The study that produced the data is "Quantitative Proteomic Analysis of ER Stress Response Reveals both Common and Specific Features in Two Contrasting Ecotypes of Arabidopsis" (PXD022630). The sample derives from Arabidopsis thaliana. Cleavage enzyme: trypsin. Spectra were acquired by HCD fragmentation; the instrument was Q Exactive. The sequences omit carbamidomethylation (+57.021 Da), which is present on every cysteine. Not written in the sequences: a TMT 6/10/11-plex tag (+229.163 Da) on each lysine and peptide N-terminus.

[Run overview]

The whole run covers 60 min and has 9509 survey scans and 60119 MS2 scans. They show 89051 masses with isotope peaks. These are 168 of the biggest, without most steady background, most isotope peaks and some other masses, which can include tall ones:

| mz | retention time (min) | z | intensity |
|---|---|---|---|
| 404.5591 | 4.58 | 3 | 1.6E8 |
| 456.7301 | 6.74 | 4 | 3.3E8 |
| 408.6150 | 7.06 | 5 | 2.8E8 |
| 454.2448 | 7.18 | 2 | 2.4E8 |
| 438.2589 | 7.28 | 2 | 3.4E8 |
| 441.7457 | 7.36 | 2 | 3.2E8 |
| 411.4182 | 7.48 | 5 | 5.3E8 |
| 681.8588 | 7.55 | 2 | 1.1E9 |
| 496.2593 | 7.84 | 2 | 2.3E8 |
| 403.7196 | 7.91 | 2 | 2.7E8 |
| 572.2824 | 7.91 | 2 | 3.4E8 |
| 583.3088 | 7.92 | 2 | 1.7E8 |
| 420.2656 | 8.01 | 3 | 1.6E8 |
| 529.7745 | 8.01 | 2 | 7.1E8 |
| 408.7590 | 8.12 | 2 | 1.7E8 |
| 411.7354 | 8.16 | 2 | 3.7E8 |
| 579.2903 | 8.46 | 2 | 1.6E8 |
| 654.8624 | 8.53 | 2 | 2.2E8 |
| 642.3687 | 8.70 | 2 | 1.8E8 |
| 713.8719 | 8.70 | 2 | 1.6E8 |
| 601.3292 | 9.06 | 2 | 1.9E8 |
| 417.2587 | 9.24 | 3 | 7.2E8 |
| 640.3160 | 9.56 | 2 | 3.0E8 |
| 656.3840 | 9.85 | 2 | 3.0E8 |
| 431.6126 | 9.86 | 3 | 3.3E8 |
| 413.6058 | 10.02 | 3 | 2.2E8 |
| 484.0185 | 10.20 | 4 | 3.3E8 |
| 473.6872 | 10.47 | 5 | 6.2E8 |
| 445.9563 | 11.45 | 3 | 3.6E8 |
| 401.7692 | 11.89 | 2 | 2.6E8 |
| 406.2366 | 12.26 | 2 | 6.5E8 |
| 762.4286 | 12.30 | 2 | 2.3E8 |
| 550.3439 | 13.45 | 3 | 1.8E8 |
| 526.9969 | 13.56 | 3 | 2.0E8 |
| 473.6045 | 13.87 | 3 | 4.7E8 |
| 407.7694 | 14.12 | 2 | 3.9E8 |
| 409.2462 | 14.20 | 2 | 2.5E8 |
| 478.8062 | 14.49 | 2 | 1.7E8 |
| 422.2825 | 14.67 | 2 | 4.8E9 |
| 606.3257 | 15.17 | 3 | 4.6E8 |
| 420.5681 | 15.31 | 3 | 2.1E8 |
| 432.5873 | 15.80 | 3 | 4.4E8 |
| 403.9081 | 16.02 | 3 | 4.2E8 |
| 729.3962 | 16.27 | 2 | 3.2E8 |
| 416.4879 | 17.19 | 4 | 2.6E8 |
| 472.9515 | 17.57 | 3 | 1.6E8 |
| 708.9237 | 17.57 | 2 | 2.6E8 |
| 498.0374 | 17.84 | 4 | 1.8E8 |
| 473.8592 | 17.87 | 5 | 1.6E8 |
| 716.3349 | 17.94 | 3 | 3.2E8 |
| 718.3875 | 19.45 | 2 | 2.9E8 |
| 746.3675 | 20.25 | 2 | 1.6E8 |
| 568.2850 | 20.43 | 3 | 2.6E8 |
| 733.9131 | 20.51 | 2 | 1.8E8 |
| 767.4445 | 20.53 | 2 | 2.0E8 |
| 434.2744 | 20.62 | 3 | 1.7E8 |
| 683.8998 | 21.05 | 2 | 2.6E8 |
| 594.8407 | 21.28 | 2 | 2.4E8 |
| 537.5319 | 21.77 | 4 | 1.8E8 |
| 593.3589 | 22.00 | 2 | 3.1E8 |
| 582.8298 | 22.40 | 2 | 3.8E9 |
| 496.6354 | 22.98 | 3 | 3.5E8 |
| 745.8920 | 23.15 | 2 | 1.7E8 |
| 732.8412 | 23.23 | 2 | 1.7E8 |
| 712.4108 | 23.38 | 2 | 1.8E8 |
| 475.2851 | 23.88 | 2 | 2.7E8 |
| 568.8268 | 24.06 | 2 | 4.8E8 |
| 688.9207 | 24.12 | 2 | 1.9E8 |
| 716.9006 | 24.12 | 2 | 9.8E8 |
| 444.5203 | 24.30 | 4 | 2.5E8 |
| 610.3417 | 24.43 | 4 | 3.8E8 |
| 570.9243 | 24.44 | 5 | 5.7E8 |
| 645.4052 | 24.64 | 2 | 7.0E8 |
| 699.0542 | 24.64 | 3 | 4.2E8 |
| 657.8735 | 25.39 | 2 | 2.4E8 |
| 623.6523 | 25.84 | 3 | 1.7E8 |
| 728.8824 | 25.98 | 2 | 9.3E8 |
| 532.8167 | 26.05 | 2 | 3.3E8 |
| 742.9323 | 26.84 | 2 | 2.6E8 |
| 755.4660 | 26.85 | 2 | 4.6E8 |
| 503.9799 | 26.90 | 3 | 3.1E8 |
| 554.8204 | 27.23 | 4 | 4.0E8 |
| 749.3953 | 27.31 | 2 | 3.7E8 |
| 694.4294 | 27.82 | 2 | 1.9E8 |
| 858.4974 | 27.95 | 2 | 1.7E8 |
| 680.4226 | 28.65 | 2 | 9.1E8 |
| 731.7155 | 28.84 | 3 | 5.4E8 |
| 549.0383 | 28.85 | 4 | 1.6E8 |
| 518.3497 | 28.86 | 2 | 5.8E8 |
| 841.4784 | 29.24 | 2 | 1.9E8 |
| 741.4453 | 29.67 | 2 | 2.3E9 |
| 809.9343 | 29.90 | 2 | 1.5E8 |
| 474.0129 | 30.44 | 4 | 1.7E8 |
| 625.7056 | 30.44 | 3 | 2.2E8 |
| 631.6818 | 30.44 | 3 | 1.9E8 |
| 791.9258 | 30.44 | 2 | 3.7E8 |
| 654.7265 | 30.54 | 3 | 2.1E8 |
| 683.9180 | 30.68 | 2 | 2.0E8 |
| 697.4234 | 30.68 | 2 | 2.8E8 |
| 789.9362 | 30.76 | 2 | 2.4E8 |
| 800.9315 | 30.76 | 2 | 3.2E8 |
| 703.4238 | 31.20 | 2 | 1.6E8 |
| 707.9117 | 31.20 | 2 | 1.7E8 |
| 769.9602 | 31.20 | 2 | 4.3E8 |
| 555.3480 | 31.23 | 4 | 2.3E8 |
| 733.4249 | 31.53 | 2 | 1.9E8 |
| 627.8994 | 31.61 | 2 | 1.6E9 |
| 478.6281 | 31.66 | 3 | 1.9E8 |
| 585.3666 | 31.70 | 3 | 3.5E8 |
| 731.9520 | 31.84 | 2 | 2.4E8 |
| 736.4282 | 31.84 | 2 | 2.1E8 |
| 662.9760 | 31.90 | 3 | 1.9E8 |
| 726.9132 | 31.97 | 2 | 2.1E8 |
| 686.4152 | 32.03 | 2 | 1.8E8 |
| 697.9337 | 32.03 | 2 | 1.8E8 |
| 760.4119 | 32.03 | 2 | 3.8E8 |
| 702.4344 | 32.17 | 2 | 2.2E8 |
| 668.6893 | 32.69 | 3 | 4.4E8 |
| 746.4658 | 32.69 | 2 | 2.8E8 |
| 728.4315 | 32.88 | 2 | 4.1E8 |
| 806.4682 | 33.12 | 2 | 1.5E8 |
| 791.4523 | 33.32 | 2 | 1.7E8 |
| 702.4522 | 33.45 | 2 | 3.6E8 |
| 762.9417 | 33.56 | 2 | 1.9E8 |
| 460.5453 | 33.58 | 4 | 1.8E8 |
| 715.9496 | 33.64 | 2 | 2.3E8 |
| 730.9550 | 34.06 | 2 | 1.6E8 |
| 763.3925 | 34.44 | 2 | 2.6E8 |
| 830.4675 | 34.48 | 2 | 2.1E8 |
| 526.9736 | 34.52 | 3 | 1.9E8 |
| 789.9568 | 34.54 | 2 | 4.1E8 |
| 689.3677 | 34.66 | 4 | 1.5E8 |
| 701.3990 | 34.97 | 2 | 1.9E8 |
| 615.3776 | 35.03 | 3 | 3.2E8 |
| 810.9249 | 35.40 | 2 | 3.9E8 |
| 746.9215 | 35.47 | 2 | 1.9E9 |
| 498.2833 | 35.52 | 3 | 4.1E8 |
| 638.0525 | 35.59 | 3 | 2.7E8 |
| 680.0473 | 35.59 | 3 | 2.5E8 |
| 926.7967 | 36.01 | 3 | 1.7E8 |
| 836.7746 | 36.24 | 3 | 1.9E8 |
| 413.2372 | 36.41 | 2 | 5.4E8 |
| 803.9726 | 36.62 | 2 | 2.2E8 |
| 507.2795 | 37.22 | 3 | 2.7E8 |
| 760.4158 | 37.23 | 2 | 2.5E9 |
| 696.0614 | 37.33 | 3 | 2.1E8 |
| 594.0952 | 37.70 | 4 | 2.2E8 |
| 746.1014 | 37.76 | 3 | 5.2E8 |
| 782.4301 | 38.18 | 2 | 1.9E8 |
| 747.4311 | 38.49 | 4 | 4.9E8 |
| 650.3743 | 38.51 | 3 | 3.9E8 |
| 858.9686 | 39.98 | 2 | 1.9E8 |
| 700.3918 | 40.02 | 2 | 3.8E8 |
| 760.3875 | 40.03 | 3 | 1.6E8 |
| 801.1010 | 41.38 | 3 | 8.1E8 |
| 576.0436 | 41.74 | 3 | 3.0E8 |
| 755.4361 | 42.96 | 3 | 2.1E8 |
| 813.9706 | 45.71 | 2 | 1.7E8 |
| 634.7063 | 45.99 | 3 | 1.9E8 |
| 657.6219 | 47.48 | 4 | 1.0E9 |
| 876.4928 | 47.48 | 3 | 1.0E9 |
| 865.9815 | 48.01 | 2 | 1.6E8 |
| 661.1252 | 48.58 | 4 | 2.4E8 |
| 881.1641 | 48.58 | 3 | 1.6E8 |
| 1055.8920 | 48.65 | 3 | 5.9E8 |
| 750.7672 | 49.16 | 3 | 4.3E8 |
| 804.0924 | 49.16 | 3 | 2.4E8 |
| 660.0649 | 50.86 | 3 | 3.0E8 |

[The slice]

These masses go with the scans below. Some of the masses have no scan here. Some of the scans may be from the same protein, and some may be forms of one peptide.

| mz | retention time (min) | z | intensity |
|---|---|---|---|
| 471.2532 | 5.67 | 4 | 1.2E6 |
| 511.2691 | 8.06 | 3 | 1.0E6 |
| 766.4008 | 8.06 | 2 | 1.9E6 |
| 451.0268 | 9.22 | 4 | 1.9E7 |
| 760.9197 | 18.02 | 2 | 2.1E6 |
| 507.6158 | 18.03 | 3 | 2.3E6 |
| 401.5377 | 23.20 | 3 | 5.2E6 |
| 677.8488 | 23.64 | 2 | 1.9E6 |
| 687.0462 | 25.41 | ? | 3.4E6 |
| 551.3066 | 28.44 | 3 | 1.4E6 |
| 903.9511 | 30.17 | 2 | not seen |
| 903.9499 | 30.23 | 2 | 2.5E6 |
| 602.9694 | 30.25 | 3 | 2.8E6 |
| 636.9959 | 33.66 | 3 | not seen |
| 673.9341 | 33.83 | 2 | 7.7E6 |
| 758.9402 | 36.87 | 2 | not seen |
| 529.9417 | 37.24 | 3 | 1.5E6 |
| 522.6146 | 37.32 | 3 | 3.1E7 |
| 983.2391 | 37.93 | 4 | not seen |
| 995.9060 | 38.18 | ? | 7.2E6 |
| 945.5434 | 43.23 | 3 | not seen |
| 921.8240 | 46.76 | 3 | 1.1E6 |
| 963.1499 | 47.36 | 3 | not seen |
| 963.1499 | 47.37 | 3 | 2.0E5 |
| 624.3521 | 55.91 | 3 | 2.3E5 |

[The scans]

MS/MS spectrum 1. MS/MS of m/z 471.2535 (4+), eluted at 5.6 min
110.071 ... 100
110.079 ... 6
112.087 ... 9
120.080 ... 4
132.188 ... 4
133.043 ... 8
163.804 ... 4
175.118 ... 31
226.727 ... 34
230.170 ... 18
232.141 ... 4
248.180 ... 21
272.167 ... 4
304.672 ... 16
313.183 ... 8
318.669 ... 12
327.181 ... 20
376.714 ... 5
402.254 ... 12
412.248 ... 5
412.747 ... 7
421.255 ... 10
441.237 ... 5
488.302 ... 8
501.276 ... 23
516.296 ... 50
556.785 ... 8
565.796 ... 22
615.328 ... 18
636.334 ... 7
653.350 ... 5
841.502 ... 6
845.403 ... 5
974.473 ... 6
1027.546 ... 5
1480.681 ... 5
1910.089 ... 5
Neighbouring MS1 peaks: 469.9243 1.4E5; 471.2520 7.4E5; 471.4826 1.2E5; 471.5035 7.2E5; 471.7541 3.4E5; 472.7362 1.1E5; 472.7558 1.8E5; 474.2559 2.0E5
Peptide candidates:
#1 ATNHVECPPKDR (99%)
From: Putative clathrin assembly protein At1g14910 (At1g14910, P94017) (or a close relative)
Explained peaks: H immonium 110.071 | R-17 immonium 112.087 | C(cam) immonium 133.043 | y1 175.118 | whole tag 230.170 | b4-17^2+ 318.669 | b4^2+ 327.181 | b5^2+ 376.714 | b2 402.254 | y5-18^2+ 412.248 | y5-17^2+ 412.747 | y5^2+ 421.255 | b6^2+ 441.237 | a3 488.302 | y6^2+ 501.276 | b3 516.296 | y7-18^2+ 556.785 | y7^2+ 565.796 | y8^2+ 615.328 | b4-17 636.334 | b4 653.350 | y5 841.502

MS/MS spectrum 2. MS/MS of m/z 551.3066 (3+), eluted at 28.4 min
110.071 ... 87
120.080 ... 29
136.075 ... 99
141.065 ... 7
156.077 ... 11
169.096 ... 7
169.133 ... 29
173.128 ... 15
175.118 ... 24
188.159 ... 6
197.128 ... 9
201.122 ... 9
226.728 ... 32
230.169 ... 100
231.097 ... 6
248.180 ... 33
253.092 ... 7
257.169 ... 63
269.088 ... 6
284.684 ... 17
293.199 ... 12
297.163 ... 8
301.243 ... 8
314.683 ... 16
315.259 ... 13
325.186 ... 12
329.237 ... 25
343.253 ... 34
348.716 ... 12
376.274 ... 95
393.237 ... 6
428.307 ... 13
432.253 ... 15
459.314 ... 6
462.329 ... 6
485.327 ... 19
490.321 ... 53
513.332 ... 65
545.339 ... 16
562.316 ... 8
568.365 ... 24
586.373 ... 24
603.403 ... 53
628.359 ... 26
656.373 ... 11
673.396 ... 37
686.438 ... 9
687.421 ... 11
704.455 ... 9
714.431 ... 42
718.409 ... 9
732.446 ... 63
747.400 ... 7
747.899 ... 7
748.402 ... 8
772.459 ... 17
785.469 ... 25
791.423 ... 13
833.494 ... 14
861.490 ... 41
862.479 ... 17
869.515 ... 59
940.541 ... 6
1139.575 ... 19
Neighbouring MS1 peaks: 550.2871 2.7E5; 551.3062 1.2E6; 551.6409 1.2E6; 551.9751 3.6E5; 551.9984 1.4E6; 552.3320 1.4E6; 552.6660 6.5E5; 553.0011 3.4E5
Peptide candidates:
#1 LFLEEYDHK (99%)
From: 2-(3-amino-3-carboxypropyl)histidine synthase subunit 1 (Q9FIT5)
Explained peaks: H immonium 110.071 | F immonium 120.080 | Y immonium 136.075 | whole tag 230.169 | int(DH) 253.092 | y2^2+ 257.169 | y3^2+ 314.683 | a1 315.259 | b1 343.253 | y1 376.274 | a2 462.329 | b2 490.321 | y2 513.332 | b3 603.403 | y3 628.359 | a4 704.455 | b4-18 714.431 | b4 732.446 | y4 791.423 | a5 833.494 | b5 861.490 | b5 iso1 862.479 | b7 1139.575

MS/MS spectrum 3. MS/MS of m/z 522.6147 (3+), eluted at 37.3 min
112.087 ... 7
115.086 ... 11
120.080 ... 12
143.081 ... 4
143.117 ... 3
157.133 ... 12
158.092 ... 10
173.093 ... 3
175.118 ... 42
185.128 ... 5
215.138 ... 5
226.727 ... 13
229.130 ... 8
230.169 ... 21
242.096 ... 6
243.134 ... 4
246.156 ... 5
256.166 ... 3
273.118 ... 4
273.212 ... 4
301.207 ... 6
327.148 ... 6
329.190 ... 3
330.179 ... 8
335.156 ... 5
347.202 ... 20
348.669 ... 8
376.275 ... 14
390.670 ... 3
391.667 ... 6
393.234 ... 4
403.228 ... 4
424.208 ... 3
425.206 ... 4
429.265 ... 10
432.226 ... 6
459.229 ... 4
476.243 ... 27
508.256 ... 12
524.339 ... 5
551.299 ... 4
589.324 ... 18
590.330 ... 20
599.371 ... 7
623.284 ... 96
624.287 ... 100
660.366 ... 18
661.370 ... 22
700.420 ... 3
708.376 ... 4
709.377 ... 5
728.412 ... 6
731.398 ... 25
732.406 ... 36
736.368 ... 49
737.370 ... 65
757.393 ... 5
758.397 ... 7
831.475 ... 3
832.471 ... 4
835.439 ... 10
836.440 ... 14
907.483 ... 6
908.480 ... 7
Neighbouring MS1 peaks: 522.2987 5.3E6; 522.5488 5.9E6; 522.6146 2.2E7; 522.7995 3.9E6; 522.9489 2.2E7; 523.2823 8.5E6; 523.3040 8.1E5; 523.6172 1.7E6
Peptide candidates:
#1 YDDLVAAIETAR (99%)
From: Thioredoxin F1, chloroplastic (At3g02730, Q9XFH8)
Explained peaks: R-17 immonium 112.087 | int(AA-28) 115.086 | int(AA) 143.081 | int(AI-28) 157.133 | y1-17 158.092 | int(TA) 173.093 | y1 175.118 | int(AI) 185.128 | int(IE-28) 215.138 | y2-17 229.130 | whole tag 230.169 | int(IE) 243.134 | y2 246.156 | int(AAI) 256.166 | y3-18 329.190 | y3-17 330.179 | y3 347.202 | b1 393.234 | y4 476.243 | b2 508.256 | y5 589.324 | b3 623.284 | y6 660.366 | a4 708.376 | y7 731.398 | b4 736.368 | b5 835.439

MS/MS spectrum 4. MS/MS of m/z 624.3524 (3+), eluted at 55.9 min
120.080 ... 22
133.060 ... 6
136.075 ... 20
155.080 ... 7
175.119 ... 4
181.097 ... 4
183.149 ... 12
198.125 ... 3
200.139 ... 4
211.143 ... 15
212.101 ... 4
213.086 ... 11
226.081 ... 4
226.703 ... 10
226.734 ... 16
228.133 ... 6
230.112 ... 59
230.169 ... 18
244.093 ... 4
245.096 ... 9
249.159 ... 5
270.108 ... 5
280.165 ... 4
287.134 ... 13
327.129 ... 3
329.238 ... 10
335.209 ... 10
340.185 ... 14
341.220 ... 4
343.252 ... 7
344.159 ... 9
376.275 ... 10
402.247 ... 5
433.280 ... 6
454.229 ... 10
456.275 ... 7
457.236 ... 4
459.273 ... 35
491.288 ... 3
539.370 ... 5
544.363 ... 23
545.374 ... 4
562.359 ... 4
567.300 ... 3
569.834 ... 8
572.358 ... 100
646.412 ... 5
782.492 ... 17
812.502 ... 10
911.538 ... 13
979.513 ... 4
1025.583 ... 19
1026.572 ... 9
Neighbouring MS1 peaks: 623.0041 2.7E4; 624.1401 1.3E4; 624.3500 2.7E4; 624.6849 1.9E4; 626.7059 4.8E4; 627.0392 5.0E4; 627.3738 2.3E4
Peptide candidates:
#1 ATGIPLENILYLGGPN (99%)
From: Glycerol-3-phosphate dehydrogenase [NAD(+)] At3g07690, cytosolic (At3g07690, Q9S785)
Explained peaks: y1 133.060 | Y immonium 136.075 | int(GP) 155.080 | int(IP-28) 183.149 | int(NI-28) 200.139 | int(IP) 211.143 | y2-18 212.101 | y2-17 213.086 | int(EN-18) 226.081 | int(NI) 228.133 | y2 230.112 | whole tag 230.169 | int(EN) 244.093 | y3-17 270.108 | y3 287.134 | y4-17 327.129 | int(PLE) 340.185 | int(NIL) 341.220 | y4 344.159 | b2 402.247 | int(PLEN) 454.229 | y5 457.236 | b3 459.273 | a4 544.363 | a4 iso1 545.374 | b4 572.358 | b6 782.492 | b7 911.538 | b8 1025.583 | b8 iso1 1026.572

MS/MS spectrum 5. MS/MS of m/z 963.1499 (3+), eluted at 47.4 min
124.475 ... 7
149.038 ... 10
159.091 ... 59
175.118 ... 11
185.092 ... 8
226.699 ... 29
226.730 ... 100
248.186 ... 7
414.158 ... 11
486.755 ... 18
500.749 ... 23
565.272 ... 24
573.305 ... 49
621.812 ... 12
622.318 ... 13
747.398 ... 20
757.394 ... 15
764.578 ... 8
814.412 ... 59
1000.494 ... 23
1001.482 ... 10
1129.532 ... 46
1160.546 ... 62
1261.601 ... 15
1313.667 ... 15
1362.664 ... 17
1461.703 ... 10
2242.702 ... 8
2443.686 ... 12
Peptide candidates:
#1 DLDPSGWELALVTTPSNDISAATER (99%)
From: Putative clathrin assembly protein At1g14910 (At1g14910, P94017)
Explained peaks: W immonium 159.091 | y1 175.118 | int(PS) 185.092 | int(PSND) 414.158 | b3 573.305 | y7 747.398 | b5 757.394 | b6 814.412 | b7 1000.494 | b7 iso1 1001.482 | b8 1129.532 | y11 1160.546 | y12 1261.601 | b10 1313.667 | y13 1362.664 | y14 1461.703

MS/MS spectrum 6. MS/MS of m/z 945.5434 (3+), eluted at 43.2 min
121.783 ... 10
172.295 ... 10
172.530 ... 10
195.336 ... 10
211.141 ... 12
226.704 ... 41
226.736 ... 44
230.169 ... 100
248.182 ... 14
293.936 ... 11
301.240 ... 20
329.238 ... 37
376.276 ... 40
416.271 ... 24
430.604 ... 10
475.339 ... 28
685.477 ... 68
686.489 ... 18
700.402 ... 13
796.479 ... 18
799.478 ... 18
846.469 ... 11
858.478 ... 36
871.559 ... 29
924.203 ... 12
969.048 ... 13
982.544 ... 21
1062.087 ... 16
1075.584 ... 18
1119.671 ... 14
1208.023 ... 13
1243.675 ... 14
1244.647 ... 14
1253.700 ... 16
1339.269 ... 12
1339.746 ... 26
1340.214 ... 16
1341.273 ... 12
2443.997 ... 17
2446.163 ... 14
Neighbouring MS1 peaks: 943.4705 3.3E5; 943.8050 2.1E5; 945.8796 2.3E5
Peptide candidates:
#1 VSVGQVTEVDKDTFWPIVK (99%)
From: Thioredoxin F1, chloroplastic (At3g02730, Q9XFH8)
Explained peaks: int(PI) 211.141 | whole tag 230.169 | a1 301.240 | b1 329.238 | y1 376.276 | b2 416.271 | y2 475.339 | y4 685.477 | y4 iso1 686.489 | b5 700.402 | y9^2+ 796.479 | b6 799.478 | b12^2+ 858.478 | y5 871.559 | b14^2+ 982.544 | b15^2+ 1075.584 | y7 1119.671 | b10 1243.675 | y18^2+ 1253.700

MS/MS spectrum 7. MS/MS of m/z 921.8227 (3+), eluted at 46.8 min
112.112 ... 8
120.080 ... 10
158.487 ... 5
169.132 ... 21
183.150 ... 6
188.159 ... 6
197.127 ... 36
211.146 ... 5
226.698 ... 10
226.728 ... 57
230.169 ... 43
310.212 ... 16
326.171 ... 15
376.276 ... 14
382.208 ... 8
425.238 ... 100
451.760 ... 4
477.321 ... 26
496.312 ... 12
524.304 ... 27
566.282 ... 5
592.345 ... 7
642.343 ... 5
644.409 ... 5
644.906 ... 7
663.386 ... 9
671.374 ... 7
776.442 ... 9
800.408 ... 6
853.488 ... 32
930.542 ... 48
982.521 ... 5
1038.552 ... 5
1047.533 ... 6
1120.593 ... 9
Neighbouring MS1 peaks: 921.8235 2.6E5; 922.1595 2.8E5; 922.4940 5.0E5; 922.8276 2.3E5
Peptide candidates: unassigned

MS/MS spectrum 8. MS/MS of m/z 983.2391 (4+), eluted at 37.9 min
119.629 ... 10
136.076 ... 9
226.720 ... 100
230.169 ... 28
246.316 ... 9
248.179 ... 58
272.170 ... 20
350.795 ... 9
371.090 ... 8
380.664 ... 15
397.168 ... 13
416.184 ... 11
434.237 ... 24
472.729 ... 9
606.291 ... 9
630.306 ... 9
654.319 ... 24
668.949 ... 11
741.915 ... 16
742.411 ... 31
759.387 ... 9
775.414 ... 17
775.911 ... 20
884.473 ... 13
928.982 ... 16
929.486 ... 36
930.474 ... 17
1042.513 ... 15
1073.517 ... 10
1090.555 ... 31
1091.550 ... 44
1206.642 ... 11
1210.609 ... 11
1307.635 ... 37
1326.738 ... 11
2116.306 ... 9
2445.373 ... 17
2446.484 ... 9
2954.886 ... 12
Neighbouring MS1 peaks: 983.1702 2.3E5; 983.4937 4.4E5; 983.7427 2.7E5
Peptide candidates:
#1 S(+79.97)PEHALFTKPVYDQTEQLPPAPWETQEPR (90%)
From: TOM1-like protein 3 (TOL3, Q9LPL6)
Explained peaks: Y immonium 136.076 | whole tag 230.169 | y2 272.170 | b4^2+ 380.664 | b1 397.168 | b5^2+ 416.184 | b6^2+ 472.729 | y5 630.306 | y11^2+ 654.319 | y6 759.387 | b9^2+ 775.414 | b9^2+ iso1 775.911 | y8 1042.513 | b7-18 1073.517 | b7 1091.550 | b17-98^2+ 1206.642 | y10 1210.609 | y11 1307.635

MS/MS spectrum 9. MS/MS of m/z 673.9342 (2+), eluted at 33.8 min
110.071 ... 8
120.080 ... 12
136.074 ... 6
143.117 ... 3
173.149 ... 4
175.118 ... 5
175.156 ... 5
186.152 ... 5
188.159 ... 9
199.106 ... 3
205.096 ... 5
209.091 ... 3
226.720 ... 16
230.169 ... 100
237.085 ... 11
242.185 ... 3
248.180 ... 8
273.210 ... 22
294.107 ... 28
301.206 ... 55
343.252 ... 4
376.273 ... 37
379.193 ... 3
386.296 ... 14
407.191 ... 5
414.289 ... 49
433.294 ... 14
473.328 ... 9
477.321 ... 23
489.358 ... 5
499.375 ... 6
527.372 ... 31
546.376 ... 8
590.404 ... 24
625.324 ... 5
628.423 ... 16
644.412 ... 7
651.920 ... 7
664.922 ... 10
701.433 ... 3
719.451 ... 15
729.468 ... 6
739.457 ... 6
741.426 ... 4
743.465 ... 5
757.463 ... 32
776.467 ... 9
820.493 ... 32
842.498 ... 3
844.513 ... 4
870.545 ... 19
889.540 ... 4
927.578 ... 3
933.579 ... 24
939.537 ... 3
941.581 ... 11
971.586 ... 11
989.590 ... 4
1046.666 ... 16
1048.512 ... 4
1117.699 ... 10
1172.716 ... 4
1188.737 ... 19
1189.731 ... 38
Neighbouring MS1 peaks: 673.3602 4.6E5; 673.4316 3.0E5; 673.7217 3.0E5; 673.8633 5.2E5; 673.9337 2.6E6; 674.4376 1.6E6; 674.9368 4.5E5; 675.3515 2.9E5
Peptide candidates:
#1 ALLTELTK (99%)
From: Cysteine-rich repeat secretory protein 38 (CRRSP38, Q9LRJ9)
Explained peaks: whole tag 230.169 | a1 273.210 | b1 301.206 | y1 376.273 | a2 386.296 | b2 414.289 | y2 477.321 | a3 499.375 | b3 527.372 | y3 590.404 | b4 628.423 | precursor-18^2+ 664.922 | y4-18 701.433 | y4 719.451 | a5 729.468 | b5-18 739.457 | b5 757.463 | y5 820.493 | b6 870.545 | y6 933.579 | b7 971.586 | y7 1046.666

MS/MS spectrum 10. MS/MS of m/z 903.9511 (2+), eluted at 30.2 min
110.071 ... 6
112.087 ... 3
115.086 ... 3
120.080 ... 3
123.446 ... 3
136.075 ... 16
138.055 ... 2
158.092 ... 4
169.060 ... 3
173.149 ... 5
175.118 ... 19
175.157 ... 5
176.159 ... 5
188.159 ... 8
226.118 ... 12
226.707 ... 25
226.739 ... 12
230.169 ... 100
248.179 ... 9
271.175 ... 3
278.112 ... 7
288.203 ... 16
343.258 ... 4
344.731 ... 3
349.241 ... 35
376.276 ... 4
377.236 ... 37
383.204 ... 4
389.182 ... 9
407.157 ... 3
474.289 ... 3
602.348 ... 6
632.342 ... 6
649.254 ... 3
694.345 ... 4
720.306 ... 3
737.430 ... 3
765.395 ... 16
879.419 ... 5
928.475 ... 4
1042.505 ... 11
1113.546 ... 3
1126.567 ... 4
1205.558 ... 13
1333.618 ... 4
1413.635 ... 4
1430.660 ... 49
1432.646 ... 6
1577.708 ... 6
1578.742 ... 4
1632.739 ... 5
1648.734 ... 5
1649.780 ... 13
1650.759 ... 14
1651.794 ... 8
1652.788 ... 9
Peptide candidates:
#1 FPQYYNAYNELR (99%)
From: TOM1-like protein 3 (TOL3, Q9LPL6)
Explained peaks: R-17 immonium 112.087 | F immonium 120.080 | Y immonium 136.075 | y1-17 158.092 | y1 175.118 | int(PQ) 226.118 | whole tag 230.169 | y2-17 271.175 | int(YN) 278.112 | y2 288.203 | a1 349.241 | b1 377.236 | y6^2+ 383.204 | int(PQY) 389.182 | int(YNE) 407.157 | b2 474.289 | b3 602.348 | y5 694.345 | b4 765.395 | y7 879.419 | b5 928.475 | b6 1042.505 | b7 1113.546 | y9 1205.558 | y10 1333.618 | y11-17 1413.635 | y11 1430.660 | b11 1632.739

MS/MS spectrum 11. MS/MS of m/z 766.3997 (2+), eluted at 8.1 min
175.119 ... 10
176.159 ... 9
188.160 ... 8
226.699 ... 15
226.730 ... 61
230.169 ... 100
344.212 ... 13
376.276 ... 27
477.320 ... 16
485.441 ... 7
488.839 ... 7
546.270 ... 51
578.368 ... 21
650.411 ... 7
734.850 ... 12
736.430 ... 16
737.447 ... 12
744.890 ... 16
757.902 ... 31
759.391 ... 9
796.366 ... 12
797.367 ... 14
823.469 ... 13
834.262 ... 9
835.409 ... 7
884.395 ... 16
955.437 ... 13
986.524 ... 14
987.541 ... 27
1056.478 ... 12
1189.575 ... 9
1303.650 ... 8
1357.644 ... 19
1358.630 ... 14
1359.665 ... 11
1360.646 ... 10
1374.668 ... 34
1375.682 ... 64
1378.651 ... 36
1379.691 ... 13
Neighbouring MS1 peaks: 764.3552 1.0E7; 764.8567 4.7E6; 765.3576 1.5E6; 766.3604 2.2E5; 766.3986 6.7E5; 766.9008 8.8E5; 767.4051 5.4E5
Peptide candidates:
#1 NSDYSSATTK (99%)
From: Pyridine nucleotide-disulfide oxidoreductase domain-containing protein 2 (At5g49555, A0A178UB47)
Explained peaks: whole tag 230.169 | b1 344.212 | y1 376.276 | y2 477.320 | b3 546.270 | y3 578.368 | y5 736.430 | b5 796.366 | y6 823.469 | y7 986.524

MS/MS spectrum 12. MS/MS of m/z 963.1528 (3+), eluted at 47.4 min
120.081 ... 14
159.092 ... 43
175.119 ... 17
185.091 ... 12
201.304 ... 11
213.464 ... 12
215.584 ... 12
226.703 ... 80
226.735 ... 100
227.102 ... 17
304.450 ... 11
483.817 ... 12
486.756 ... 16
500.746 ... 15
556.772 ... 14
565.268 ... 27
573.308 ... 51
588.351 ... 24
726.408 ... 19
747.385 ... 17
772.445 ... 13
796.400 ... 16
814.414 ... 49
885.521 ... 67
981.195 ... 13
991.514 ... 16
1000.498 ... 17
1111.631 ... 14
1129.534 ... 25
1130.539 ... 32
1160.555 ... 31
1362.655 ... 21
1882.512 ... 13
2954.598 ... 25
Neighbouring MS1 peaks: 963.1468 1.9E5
The same precursor as scan 5 and at about the same time. The peaks in common include scan 5's b3, b6, b7, b8, y1, y11 and y13.
Peptide candidates:
#1 DLDPSGWELALVTTPSNDISAATER (90%)
From: Putative clathrin assembly protein At1g14910 (At1g14910, P94017)
Explained peaks: W immonium 159.092 | y1 175.119 | b3 573.308 | b6-18 796.400 | b6 814.414 | b7 1000.498 | b8 1129.534 | b8 iso1 1130.539 | y11 1160.555 | y13 1362.655

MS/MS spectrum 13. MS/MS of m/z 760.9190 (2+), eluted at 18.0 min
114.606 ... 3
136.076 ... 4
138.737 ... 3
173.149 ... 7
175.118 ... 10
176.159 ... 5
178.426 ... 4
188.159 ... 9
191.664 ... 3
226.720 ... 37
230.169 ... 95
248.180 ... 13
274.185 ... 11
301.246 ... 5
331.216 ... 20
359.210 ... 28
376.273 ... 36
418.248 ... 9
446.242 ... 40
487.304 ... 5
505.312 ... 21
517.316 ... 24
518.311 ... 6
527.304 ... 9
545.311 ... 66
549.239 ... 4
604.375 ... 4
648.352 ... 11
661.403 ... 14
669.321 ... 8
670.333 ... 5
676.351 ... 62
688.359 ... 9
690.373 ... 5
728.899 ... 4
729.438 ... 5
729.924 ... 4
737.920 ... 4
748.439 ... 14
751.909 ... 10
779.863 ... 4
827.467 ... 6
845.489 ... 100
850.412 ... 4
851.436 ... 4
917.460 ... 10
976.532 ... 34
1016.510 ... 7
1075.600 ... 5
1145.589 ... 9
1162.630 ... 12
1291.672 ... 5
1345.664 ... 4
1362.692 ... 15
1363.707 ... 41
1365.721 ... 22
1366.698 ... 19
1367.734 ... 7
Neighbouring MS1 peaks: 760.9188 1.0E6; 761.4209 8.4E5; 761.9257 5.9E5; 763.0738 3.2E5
Peptide candidates:
#1 ESVMPSGVEK (99%)
From: GBF-interacting protein 1 N-terminal domain-containing protein (Q9LVK1)
Explained peaks: whole tag 230.169 | a1 331.216 | b1 359.210 | y1 376.273 | a2 418.248 | b2 446.242 | y2-18 487.304 | y2 505.312 | a3 517.316 | a3 iso1 518.311 | b3-18 527.304 | b3 545.311 | y3 604.375 | a4 648.352 | y4 661.403 | b4 676.351 | y5 748.439 | precursor-18^2+ 751.909 | y6-18 827.467 | y6 845.489 | b7 917.460 | y7 976.532 | b8 1016.510 | y8 1075.600 | y9 1162.630

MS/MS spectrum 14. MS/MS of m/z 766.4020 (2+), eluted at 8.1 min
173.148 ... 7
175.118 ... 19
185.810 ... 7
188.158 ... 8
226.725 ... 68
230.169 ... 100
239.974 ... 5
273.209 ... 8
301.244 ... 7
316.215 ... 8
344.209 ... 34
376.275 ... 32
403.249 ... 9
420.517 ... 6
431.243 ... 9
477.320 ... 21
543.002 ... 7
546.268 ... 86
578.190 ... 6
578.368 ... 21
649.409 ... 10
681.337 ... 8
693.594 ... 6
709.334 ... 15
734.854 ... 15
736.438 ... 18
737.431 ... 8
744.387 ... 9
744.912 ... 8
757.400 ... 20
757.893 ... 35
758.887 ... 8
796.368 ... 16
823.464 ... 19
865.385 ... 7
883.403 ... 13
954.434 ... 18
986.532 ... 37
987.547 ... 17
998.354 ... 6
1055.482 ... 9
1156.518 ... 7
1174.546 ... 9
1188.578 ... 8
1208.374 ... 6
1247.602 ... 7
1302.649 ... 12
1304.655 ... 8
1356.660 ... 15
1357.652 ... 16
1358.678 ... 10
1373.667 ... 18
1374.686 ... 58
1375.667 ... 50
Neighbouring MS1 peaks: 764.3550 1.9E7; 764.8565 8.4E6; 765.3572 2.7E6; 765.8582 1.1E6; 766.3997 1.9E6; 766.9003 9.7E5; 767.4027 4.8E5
Same precursor as scan 11 and at about the same time. The peaks in common include scan 11's b3, b5, y1, y2, y3, y5, y6 and y7.
Peptide candidates:
#1 NSDYSSATTK (99%)
From: Pyridine nucleotide-disulfide oxidoreductase domain-containing protein 2 (At5g49555, A0A178UB47)
Explained peaks: whole tag 230.169 | a1 316.215 | b1 344.209 | y1 376.275 | a2 403.249 | b2 431.243 | y2 477.320 | b3 546.268 | y3 578.368 | y4 649.409 | a4 681.337 | b4 709.334 | y5 736.438 | y5 iso1 737.431 | precursor-18^2+ 757.400 | precursor-17^2+ 757.893 | b5 796.368 | y6 823.464 | b6-18 865.385 | b6 883.403 | b7 954.434 | y7 986.532 | y7 iso1 987.547 | b8 1055.482 | b9 1156.518 | y9 1188.578

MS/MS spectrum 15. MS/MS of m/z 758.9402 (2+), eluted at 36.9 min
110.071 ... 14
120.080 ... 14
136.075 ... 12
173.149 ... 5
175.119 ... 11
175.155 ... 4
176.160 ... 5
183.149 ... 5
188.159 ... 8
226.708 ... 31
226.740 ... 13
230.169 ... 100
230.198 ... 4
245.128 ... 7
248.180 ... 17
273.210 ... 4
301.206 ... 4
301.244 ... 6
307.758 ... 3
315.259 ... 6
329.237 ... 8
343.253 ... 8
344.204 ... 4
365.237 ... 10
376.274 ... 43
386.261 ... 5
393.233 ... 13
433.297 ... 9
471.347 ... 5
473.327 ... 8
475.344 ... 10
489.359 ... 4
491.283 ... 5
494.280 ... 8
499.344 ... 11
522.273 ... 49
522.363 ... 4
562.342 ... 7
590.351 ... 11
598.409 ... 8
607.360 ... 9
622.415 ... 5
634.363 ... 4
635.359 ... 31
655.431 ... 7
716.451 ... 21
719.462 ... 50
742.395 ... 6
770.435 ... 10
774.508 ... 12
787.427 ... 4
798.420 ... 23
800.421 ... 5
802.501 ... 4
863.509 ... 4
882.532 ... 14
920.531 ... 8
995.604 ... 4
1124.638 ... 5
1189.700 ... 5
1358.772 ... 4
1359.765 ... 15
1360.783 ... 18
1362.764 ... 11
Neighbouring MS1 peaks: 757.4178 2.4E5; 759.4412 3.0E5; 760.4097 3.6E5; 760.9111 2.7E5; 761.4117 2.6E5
Peptide candidates:
#1 YEIYPFVK (95%)
#2 YELYPFVK (5%)
From: Cysteine-rich repeat secretory protein 38 (CRRSP38, Q9LRJ9) (or a close relative)
Explained peaks, taking the likeliest candidate: F immonium 120.080 | Y immonium 136.075 | whole tag 230.169 | a1 365.237 | y1 376.274 | b1 393.233 | y2 475.344 | a2 494.280 | b2 522.273 | a3 607.360 | y3 622.415 | b3 635.359 | y4 719.462 | a4 770.435 | b4 798.420 | y5 882.532 | y6 995.604 | y7 1124.638
Looks chimeric with: VGLVGFPSVGK (2+, m/z 759.47): b2 386.261 | y2 433.297 | b3 499.344 | b4 598.409 | b5 655.431 | y5 716.451 | b6 802.501 | y6 863.509 | y7 920.531 | y10 1189.700

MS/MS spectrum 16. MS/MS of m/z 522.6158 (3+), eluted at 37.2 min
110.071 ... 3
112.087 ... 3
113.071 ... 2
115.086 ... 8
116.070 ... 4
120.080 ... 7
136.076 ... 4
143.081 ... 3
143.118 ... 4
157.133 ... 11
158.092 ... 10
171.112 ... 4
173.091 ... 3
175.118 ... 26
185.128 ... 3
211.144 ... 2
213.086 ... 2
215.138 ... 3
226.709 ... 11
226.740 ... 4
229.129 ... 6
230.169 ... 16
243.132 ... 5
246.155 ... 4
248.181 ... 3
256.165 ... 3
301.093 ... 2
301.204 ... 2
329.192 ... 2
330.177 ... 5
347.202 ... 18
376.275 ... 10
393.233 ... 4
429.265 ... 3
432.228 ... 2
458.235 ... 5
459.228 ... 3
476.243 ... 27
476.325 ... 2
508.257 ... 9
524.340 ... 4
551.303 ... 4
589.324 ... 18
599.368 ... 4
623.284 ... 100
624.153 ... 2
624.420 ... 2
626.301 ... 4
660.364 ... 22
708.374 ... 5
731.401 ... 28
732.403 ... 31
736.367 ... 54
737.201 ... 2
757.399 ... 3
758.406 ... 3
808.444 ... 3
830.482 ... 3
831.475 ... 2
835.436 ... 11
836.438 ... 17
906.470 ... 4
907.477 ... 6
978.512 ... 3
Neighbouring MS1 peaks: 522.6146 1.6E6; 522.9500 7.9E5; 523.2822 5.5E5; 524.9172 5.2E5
Same precursor as scan 3 and at about the same time. The peaks in common include scan 3's b5, y1, y2, y3, y4, y5, y6 and y7.
Peptide candidates:
#1 YDDLVAAIETAR (99%)
From: Thioredoxin F1, chloroplastic (At3g02730, Q9XFH8)
Explained peaks: R-17 immonium 112.087 | int(AA-28) 115.086 | Y immonium 136.076 | int(AA) 143.081 | int(VA-28) 143.118 | int(AI-28) 157.133 | y1-17 158.092 | int(VA) 171.112 | int(TA) 173.091 | y1 175.118 | int(AI) 185.128 | int(IE-28) 215.138 | y2-17 229.129 | whole tag 230.169 | int(IE) 243.132 | y2 246.155 | int(AAI) 256.165 | y3-18 329.192 | y3-17 330.177 | y3 347.202 | b1 393.233 | y4-18 458.235 | y4 476.243 | b2 508.257 | y5 589.324 | b3 623.284 | y6 660.364 | a4 708.374 | y7 731.401 | b4 736.367 | b5 835.436 | b6 906.470

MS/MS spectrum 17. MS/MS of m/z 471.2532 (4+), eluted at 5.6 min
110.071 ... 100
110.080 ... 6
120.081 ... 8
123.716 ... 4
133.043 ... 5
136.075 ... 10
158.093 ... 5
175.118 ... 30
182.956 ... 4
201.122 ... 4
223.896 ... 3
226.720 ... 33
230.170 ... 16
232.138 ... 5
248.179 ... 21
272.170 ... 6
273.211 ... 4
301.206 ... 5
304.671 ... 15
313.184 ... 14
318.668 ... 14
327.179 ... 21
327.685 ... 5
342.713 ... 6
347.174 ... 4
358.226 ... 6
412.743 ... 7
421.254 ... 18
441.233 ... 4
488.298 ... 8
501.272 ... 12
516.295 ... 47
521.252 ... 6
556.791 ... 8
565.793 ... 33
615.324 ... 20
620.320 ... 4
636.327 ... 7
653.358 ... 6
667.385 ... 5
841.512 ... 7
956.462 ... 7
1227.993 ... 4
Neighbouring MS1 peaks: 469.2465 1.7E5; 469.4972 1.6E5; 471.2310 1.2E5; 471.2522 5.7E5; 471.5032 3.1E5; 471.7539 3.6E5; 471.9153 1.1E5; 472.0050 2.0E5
Same precursor as scan 1 and at about the same time. The peaks in common include scan 1's b4^2+, b6^2+, y1, y5, y5^2+, y6^2+, y7^2+ and y8^2+.
Peptide candidates:
#1 ATNHVECPPKDR (99%)
From: Putative clathrin assembly protein At1g14910 (At1g14910, P94017) (or a close relative)
Explained peaks: H immonium 110.071 | C(cam) immonium 133.043 | y1-17 158.093 | y1 175.118 | whole tag 230.170 | a1 273.211 | b1 301.206 | b4-17^2+ 318.668 | b4^2+ 327.179 | b4^2+ iso1 327.685 | y5-17^2+ 412.743 | y5^2+ 421.254 | b6^2+ 441.233 | a3 488.298 | y6^2+ 501.272 | b3 516.295 | b7^2+ 521.252 | y7-18^2+ 556.791 | y7^2+ 565.793 | y8^2+ 615.324 | b4-17 636.327 | b4 653.358 | int(PPKD) 667.385 | y5 841.512

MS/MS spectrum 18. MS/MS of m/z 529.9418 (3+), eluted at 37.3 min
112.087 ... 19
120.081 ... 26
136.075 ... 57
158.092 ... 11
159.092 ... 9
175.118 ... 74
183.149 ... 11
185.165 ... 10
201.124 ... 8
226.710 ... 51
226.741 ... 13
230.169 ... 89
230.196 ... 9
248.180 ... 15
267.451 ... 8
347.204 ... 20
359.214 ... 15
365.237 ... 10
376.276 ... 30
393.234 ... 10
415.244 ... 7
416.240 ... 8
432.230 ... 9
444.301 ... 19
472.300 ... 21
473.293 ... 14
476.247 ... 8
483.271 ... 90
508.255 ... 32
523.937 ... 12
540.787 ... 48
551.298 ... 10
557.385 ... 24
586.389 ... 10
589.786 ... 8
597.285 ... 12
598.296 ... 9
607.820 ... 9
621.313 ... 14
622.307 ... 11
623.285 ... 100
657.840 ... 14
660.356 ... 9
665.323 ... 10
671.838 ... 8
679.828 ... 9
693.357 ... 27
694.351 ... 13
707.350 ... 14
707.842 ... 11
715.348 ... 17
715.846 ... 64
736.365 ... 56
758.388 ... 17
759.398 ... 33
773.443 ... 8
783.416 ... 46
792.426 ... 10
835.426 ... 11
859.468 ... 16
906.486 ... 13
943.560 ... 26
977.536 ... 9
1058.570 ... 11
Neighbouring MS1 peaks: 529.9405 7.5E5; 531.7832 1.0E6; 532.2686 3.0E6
Relative to scan 16, the neutral mass is about 21.98 Da heavier. Shared peaks include that scan's b1, b2, b3, b4, b5, b6, y1 and y3.
Peptide candidates:
#1 YDDLVAAIETAR plus a sodium ion in place of a proton (+21.982 Da), site not determined (90%)
From: Thioredoxin F1, chloroplastic (At3g02730, Q9XFH8)
Explained peaks: R-17 immonium 112.087 | Y immonium 136.075 | y1-17 158.092 | y1 175.118 | whole tag 230.169 | y3 347.204 | a1 365.237 | b1 393.234 | y9^2+ 483.271 | b2 508.255 | precursor-18^3+ 523.937 | y10^2+ 540.787 | y11-17^2+ 589.786 | y11^2+ 598.296 | b3 623.285 | y6-17 665.323 | b4 736.365 | b5 835.426 | b6 906.486 | b7 977.536

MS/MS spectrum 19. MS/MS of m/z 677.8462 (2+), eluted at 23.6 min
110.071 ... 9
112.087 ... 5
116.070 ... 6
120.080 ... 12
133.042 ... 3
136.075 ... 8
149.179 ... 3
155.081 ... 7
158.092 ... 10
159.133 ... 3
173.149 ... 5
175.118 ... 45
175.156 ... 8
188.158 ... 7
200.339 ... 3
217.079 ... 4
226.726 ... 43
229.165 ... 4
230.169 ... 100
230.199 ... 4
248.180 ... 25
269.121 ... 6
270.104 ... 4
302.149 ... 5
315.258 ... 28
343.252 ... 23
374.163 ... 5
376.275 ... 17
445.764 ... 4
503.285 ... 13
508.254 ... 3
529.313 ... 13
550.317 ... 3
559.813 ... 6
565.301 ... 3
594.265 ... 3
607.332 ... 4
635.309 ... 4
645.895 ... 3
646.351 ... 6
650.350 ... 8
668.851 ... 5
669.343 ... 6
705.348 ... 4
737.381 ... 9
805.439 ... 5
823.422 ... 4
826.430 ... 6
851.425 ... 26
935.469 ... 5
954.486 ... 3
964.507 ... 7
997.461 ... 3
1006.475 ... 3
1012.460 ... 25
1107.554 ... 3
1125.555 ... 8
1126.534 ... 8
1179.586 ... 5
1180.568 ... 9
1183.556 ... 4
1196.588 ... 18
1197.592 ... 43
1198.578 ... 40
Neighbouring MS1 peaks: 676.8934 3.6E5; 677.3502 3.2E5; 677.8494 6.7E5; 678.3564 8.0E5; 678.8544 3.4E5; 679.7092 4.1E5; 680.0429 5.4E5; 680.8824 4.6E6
Peptide candidates:
#1 ICFSNLSER (90%)
From: Probable aminotransferase ACS10 (ACS10, Q9LQ10)
Explained peaks: R-17 immonium 112.087 | F immonium 120.080 | C(cam) immonium 133.042 | y1-17 158.092 | y1 175.118 | whole tag 230.169 | a1 315.258 | b1 343.252 | y3-17 374.163 | b2 503.285 | b3 650.350 | precursor-18^2+ 668.851 | precursor-18^2+ iso1 669.343 | y6 705.348 | b4 737.381 | a5 823.422 | b5 851.425 | b6 964.507

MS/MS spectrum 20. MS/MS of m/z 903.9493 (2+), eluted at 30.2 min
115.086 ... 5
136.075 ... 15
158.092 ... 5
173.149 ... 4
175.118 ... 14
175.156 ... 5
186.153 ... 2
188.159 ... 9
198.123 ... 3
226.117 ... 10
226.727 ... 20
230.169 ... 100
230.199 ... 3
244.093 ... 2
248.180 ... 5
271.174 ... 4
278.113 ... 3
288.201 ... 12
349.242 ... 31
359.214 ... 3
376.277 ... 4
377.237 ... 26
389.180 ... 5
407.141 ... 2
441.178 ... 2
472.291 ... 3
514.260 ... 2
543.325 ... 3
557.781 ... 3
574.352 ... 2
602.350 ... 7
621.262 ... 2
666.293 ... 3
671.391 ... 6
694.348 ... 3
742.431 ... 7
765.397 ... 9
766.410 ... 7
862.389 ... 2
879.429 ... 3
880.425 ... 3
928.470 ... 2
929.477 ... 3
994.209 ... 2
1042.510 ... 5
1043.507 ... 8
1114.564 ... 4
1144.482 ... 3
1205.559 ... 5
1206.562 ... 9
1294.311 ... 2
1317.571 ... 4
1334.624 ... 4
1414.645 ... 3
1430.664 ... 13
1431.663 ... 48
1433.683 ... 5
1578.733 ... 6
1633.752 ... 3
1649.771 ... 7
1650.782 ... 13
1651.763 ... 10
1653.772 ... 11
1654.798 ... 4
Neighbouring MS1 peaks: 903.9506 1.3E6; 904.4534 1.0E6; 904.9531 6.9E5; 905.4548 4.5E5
The same precursor as scan 10 and at about the same time. Shared peaks include scan 10's b5, b6, y1, y2, y5, y7, y9 and y11.
Peptide candidates:
#1 FPQYYNAYNELR (99%)
From: TOM1-like protein 3 (TOL3, Q9LPL6)
Explained peaks: Y immonium 136.075 | y1-17 158.092 | y1 175.118 | whole tag 230.169 | y2-17 271.174 | y2 288.201 | a1 349.242 | b1 377.237 | int(PQY) 389.180 | int(YYN) 441.178 | y4-17 514.260 | a3 574.352 | b3 602.350 | int(PQYYN) 666.293 | y5 694.348 | y7-17 862.389 | y7 879.429 | b5 928.470 | b6 1042.510 | y9 1205.559 | y11 1430.664

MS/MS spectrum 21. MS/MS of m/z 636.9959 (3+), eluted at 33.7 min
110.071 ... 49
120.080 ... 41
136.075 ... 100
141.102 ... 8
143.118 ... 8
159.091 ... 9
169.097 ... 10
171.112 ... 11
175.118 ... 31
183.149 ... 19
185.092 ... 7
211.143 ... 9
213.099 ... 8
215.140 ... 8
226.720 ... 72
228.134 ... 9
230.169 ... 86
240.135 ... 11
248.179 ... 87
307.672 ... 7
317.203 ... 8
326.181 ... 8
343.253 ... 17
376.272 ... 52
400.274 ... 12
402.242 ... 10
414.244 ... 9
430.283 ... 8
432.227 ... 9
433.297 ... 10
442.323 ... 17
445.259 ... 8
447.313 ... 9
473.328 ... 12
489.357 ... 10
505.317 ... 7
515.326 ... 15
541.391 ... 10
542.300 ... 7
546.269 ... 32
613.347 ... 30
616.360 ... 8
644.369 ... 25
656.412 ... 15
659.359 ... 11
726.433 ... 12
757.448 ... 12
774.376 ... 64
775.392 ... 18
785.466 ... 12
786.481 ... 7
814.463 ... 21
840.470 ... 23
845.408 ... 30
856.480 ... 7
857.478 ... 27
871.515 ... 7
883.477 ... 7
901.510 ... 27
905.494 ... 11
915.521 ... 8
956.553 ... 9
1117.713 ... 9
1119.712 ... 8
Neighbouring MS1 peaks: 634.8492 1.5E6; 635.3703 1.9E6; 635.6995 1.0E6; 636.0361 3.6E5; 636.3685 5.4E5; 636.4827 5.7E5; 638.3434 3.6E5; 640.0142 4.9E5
Peptide candidates:
#1 SDNLDAYSGIELLNR (99%)
From: GBF-interacting protein 1 N-terminal domain-containing protein (Q9LVK1)
Explained peaks: Y immonium 136.075 | y1 175.118 | whole tag 230.169 | b1 317.203 | y3 402.242 | b2 432.227 | y4 515.326 | b3 546.269 | y5 644.369 | b4 659.359 | y6 757.448 | b5 774.376 | b5 iso1 775.392 | y7 814.463 | b6 845.408 | y8-18 883.477 | y8 901.510

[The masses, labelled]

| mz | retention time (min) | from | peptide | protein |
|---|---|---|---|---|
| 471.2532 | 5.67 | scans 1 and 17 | ATNHVECPPKDR | At1g14910 (or a close relative) |
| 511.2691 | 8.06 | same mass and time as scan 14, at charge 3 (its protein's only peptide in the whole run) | NSDYSSATTK | Pyridine nucleotide-disulfide oxidoreductase domain-containing protein 2 (A0A178UB47) (rests on one peptide) |
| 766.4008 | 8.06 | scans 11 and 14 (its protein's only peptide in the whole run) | NSDYSSATTK | Pyridine nucleotide-disulfide oxidoreductase domain-containing protein 2 (A0A178UB47) (rests on one peptide) |
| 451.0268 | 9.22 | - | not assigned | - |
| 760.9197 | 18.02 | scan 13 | ESVMPSGVEK | GBF-interacting protein 1 N-terminal domain-containing protein (Q9LVK1) |
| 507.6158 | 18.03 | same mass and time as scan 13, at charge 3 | ESVMPSGVEK | GBF-interacting protein 1 N-terminal domain-containing protein (Q9LVK1) |
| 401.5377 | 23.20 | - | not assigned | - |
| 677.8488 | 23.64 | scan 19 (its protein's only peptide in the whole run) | ICFSNLSER | ACS10 (rests on one peptide) |
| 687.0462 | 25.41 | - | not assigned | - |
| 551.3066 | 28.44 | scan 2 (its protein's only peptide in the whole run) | LFLEEYDHK | 2-(3-amino-3-carboxypropyl)histidine synthase subunit 1 (Q9FIT5) (rests on one peptide) |
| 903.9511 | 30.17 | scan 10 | FPQYYNAYNELR | TOL3 |
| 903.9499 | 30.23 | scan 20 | FPQYYNAYNELR | TOL3 |
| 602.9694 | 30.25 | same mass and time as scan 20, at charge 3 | FPQYYNAYNELR | TOL3 |
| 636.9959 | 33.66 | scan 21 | SDNLDAYSGIELLNR | GBF-interacting protein 1 N-terminal domain-containing protein (Q9LVK1) |
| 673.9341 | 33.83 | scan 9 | ALLTELTK | CRRSP38 |
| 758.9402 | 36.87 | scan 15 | YEIYPFVK | CRRSP38 (or a close relative) |
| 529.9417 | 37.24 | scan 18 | YDDLVAAIETAR plus a sodium ion in place of a proton (+21.982 Da), site not determined | At3g02730 |
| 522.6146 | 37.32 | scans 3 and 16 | YDDLVAAIETAR | At3g02730 |
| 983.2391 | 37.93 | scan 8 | S(+79.97)PEHALFTKPVYDQTEQLPPAPWETQEPR | TOL3 |
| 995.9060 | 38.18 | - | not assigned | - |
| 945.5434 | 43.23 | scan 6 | VSVGQVTEVDKDTFWPIVK | At3g02730 |
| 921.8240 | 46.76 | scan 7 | not assigned | - |
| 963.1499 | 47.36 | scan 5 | DLDPSGWELALVTTPSNDISAATER | At1g14910 |
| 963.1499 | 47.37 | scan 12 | DLDPSGWELALVTTPSNDISAATER | At1g14910 |
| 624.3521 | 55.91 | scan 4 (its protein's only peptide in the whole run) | ATGIPLENILYLGGPN | At3g07690 (rests on one peptide) |

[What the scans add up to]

- Scans 1, 5, 12 and 17: 2 peptides of Putative clathrin assembly protein At1g14910 (At1g14910, P94017). These scans cover residues 39-50 and 421-445 of its 692 residues. 1 of the peptides could also come from a close relative.
- Scans 3, 6, 16 and 18: 2 peptides of Thioredoxin F1, chloroplastic (At3g02730, Q9XFH8). These scans cover residues 65-83 and 162-173 of its 178 residues.
- Scans 8, 10 and 20: 2 peptides of TOM1-like protein 3 (TOL3, Q9LPL6). These scans cover residues 123-134 and 383-411 of its 506 residues.
- Scans 9 and 15: 2 peptides of Cysteine-rich repeat secretory protein 38 (CRRSP38, Q9LRJ9). These scans cover residues 166-173 and 243-250 of its 252 residues. 1 of the peptides could also come from a close relative.
- Scans 13 and 21: 2 peptides of GBF-interacting protein 1 N-terminal domain-containing protein (Q9LVK1). These scans cover residues 315-324 and 515-529 of its 870 residues.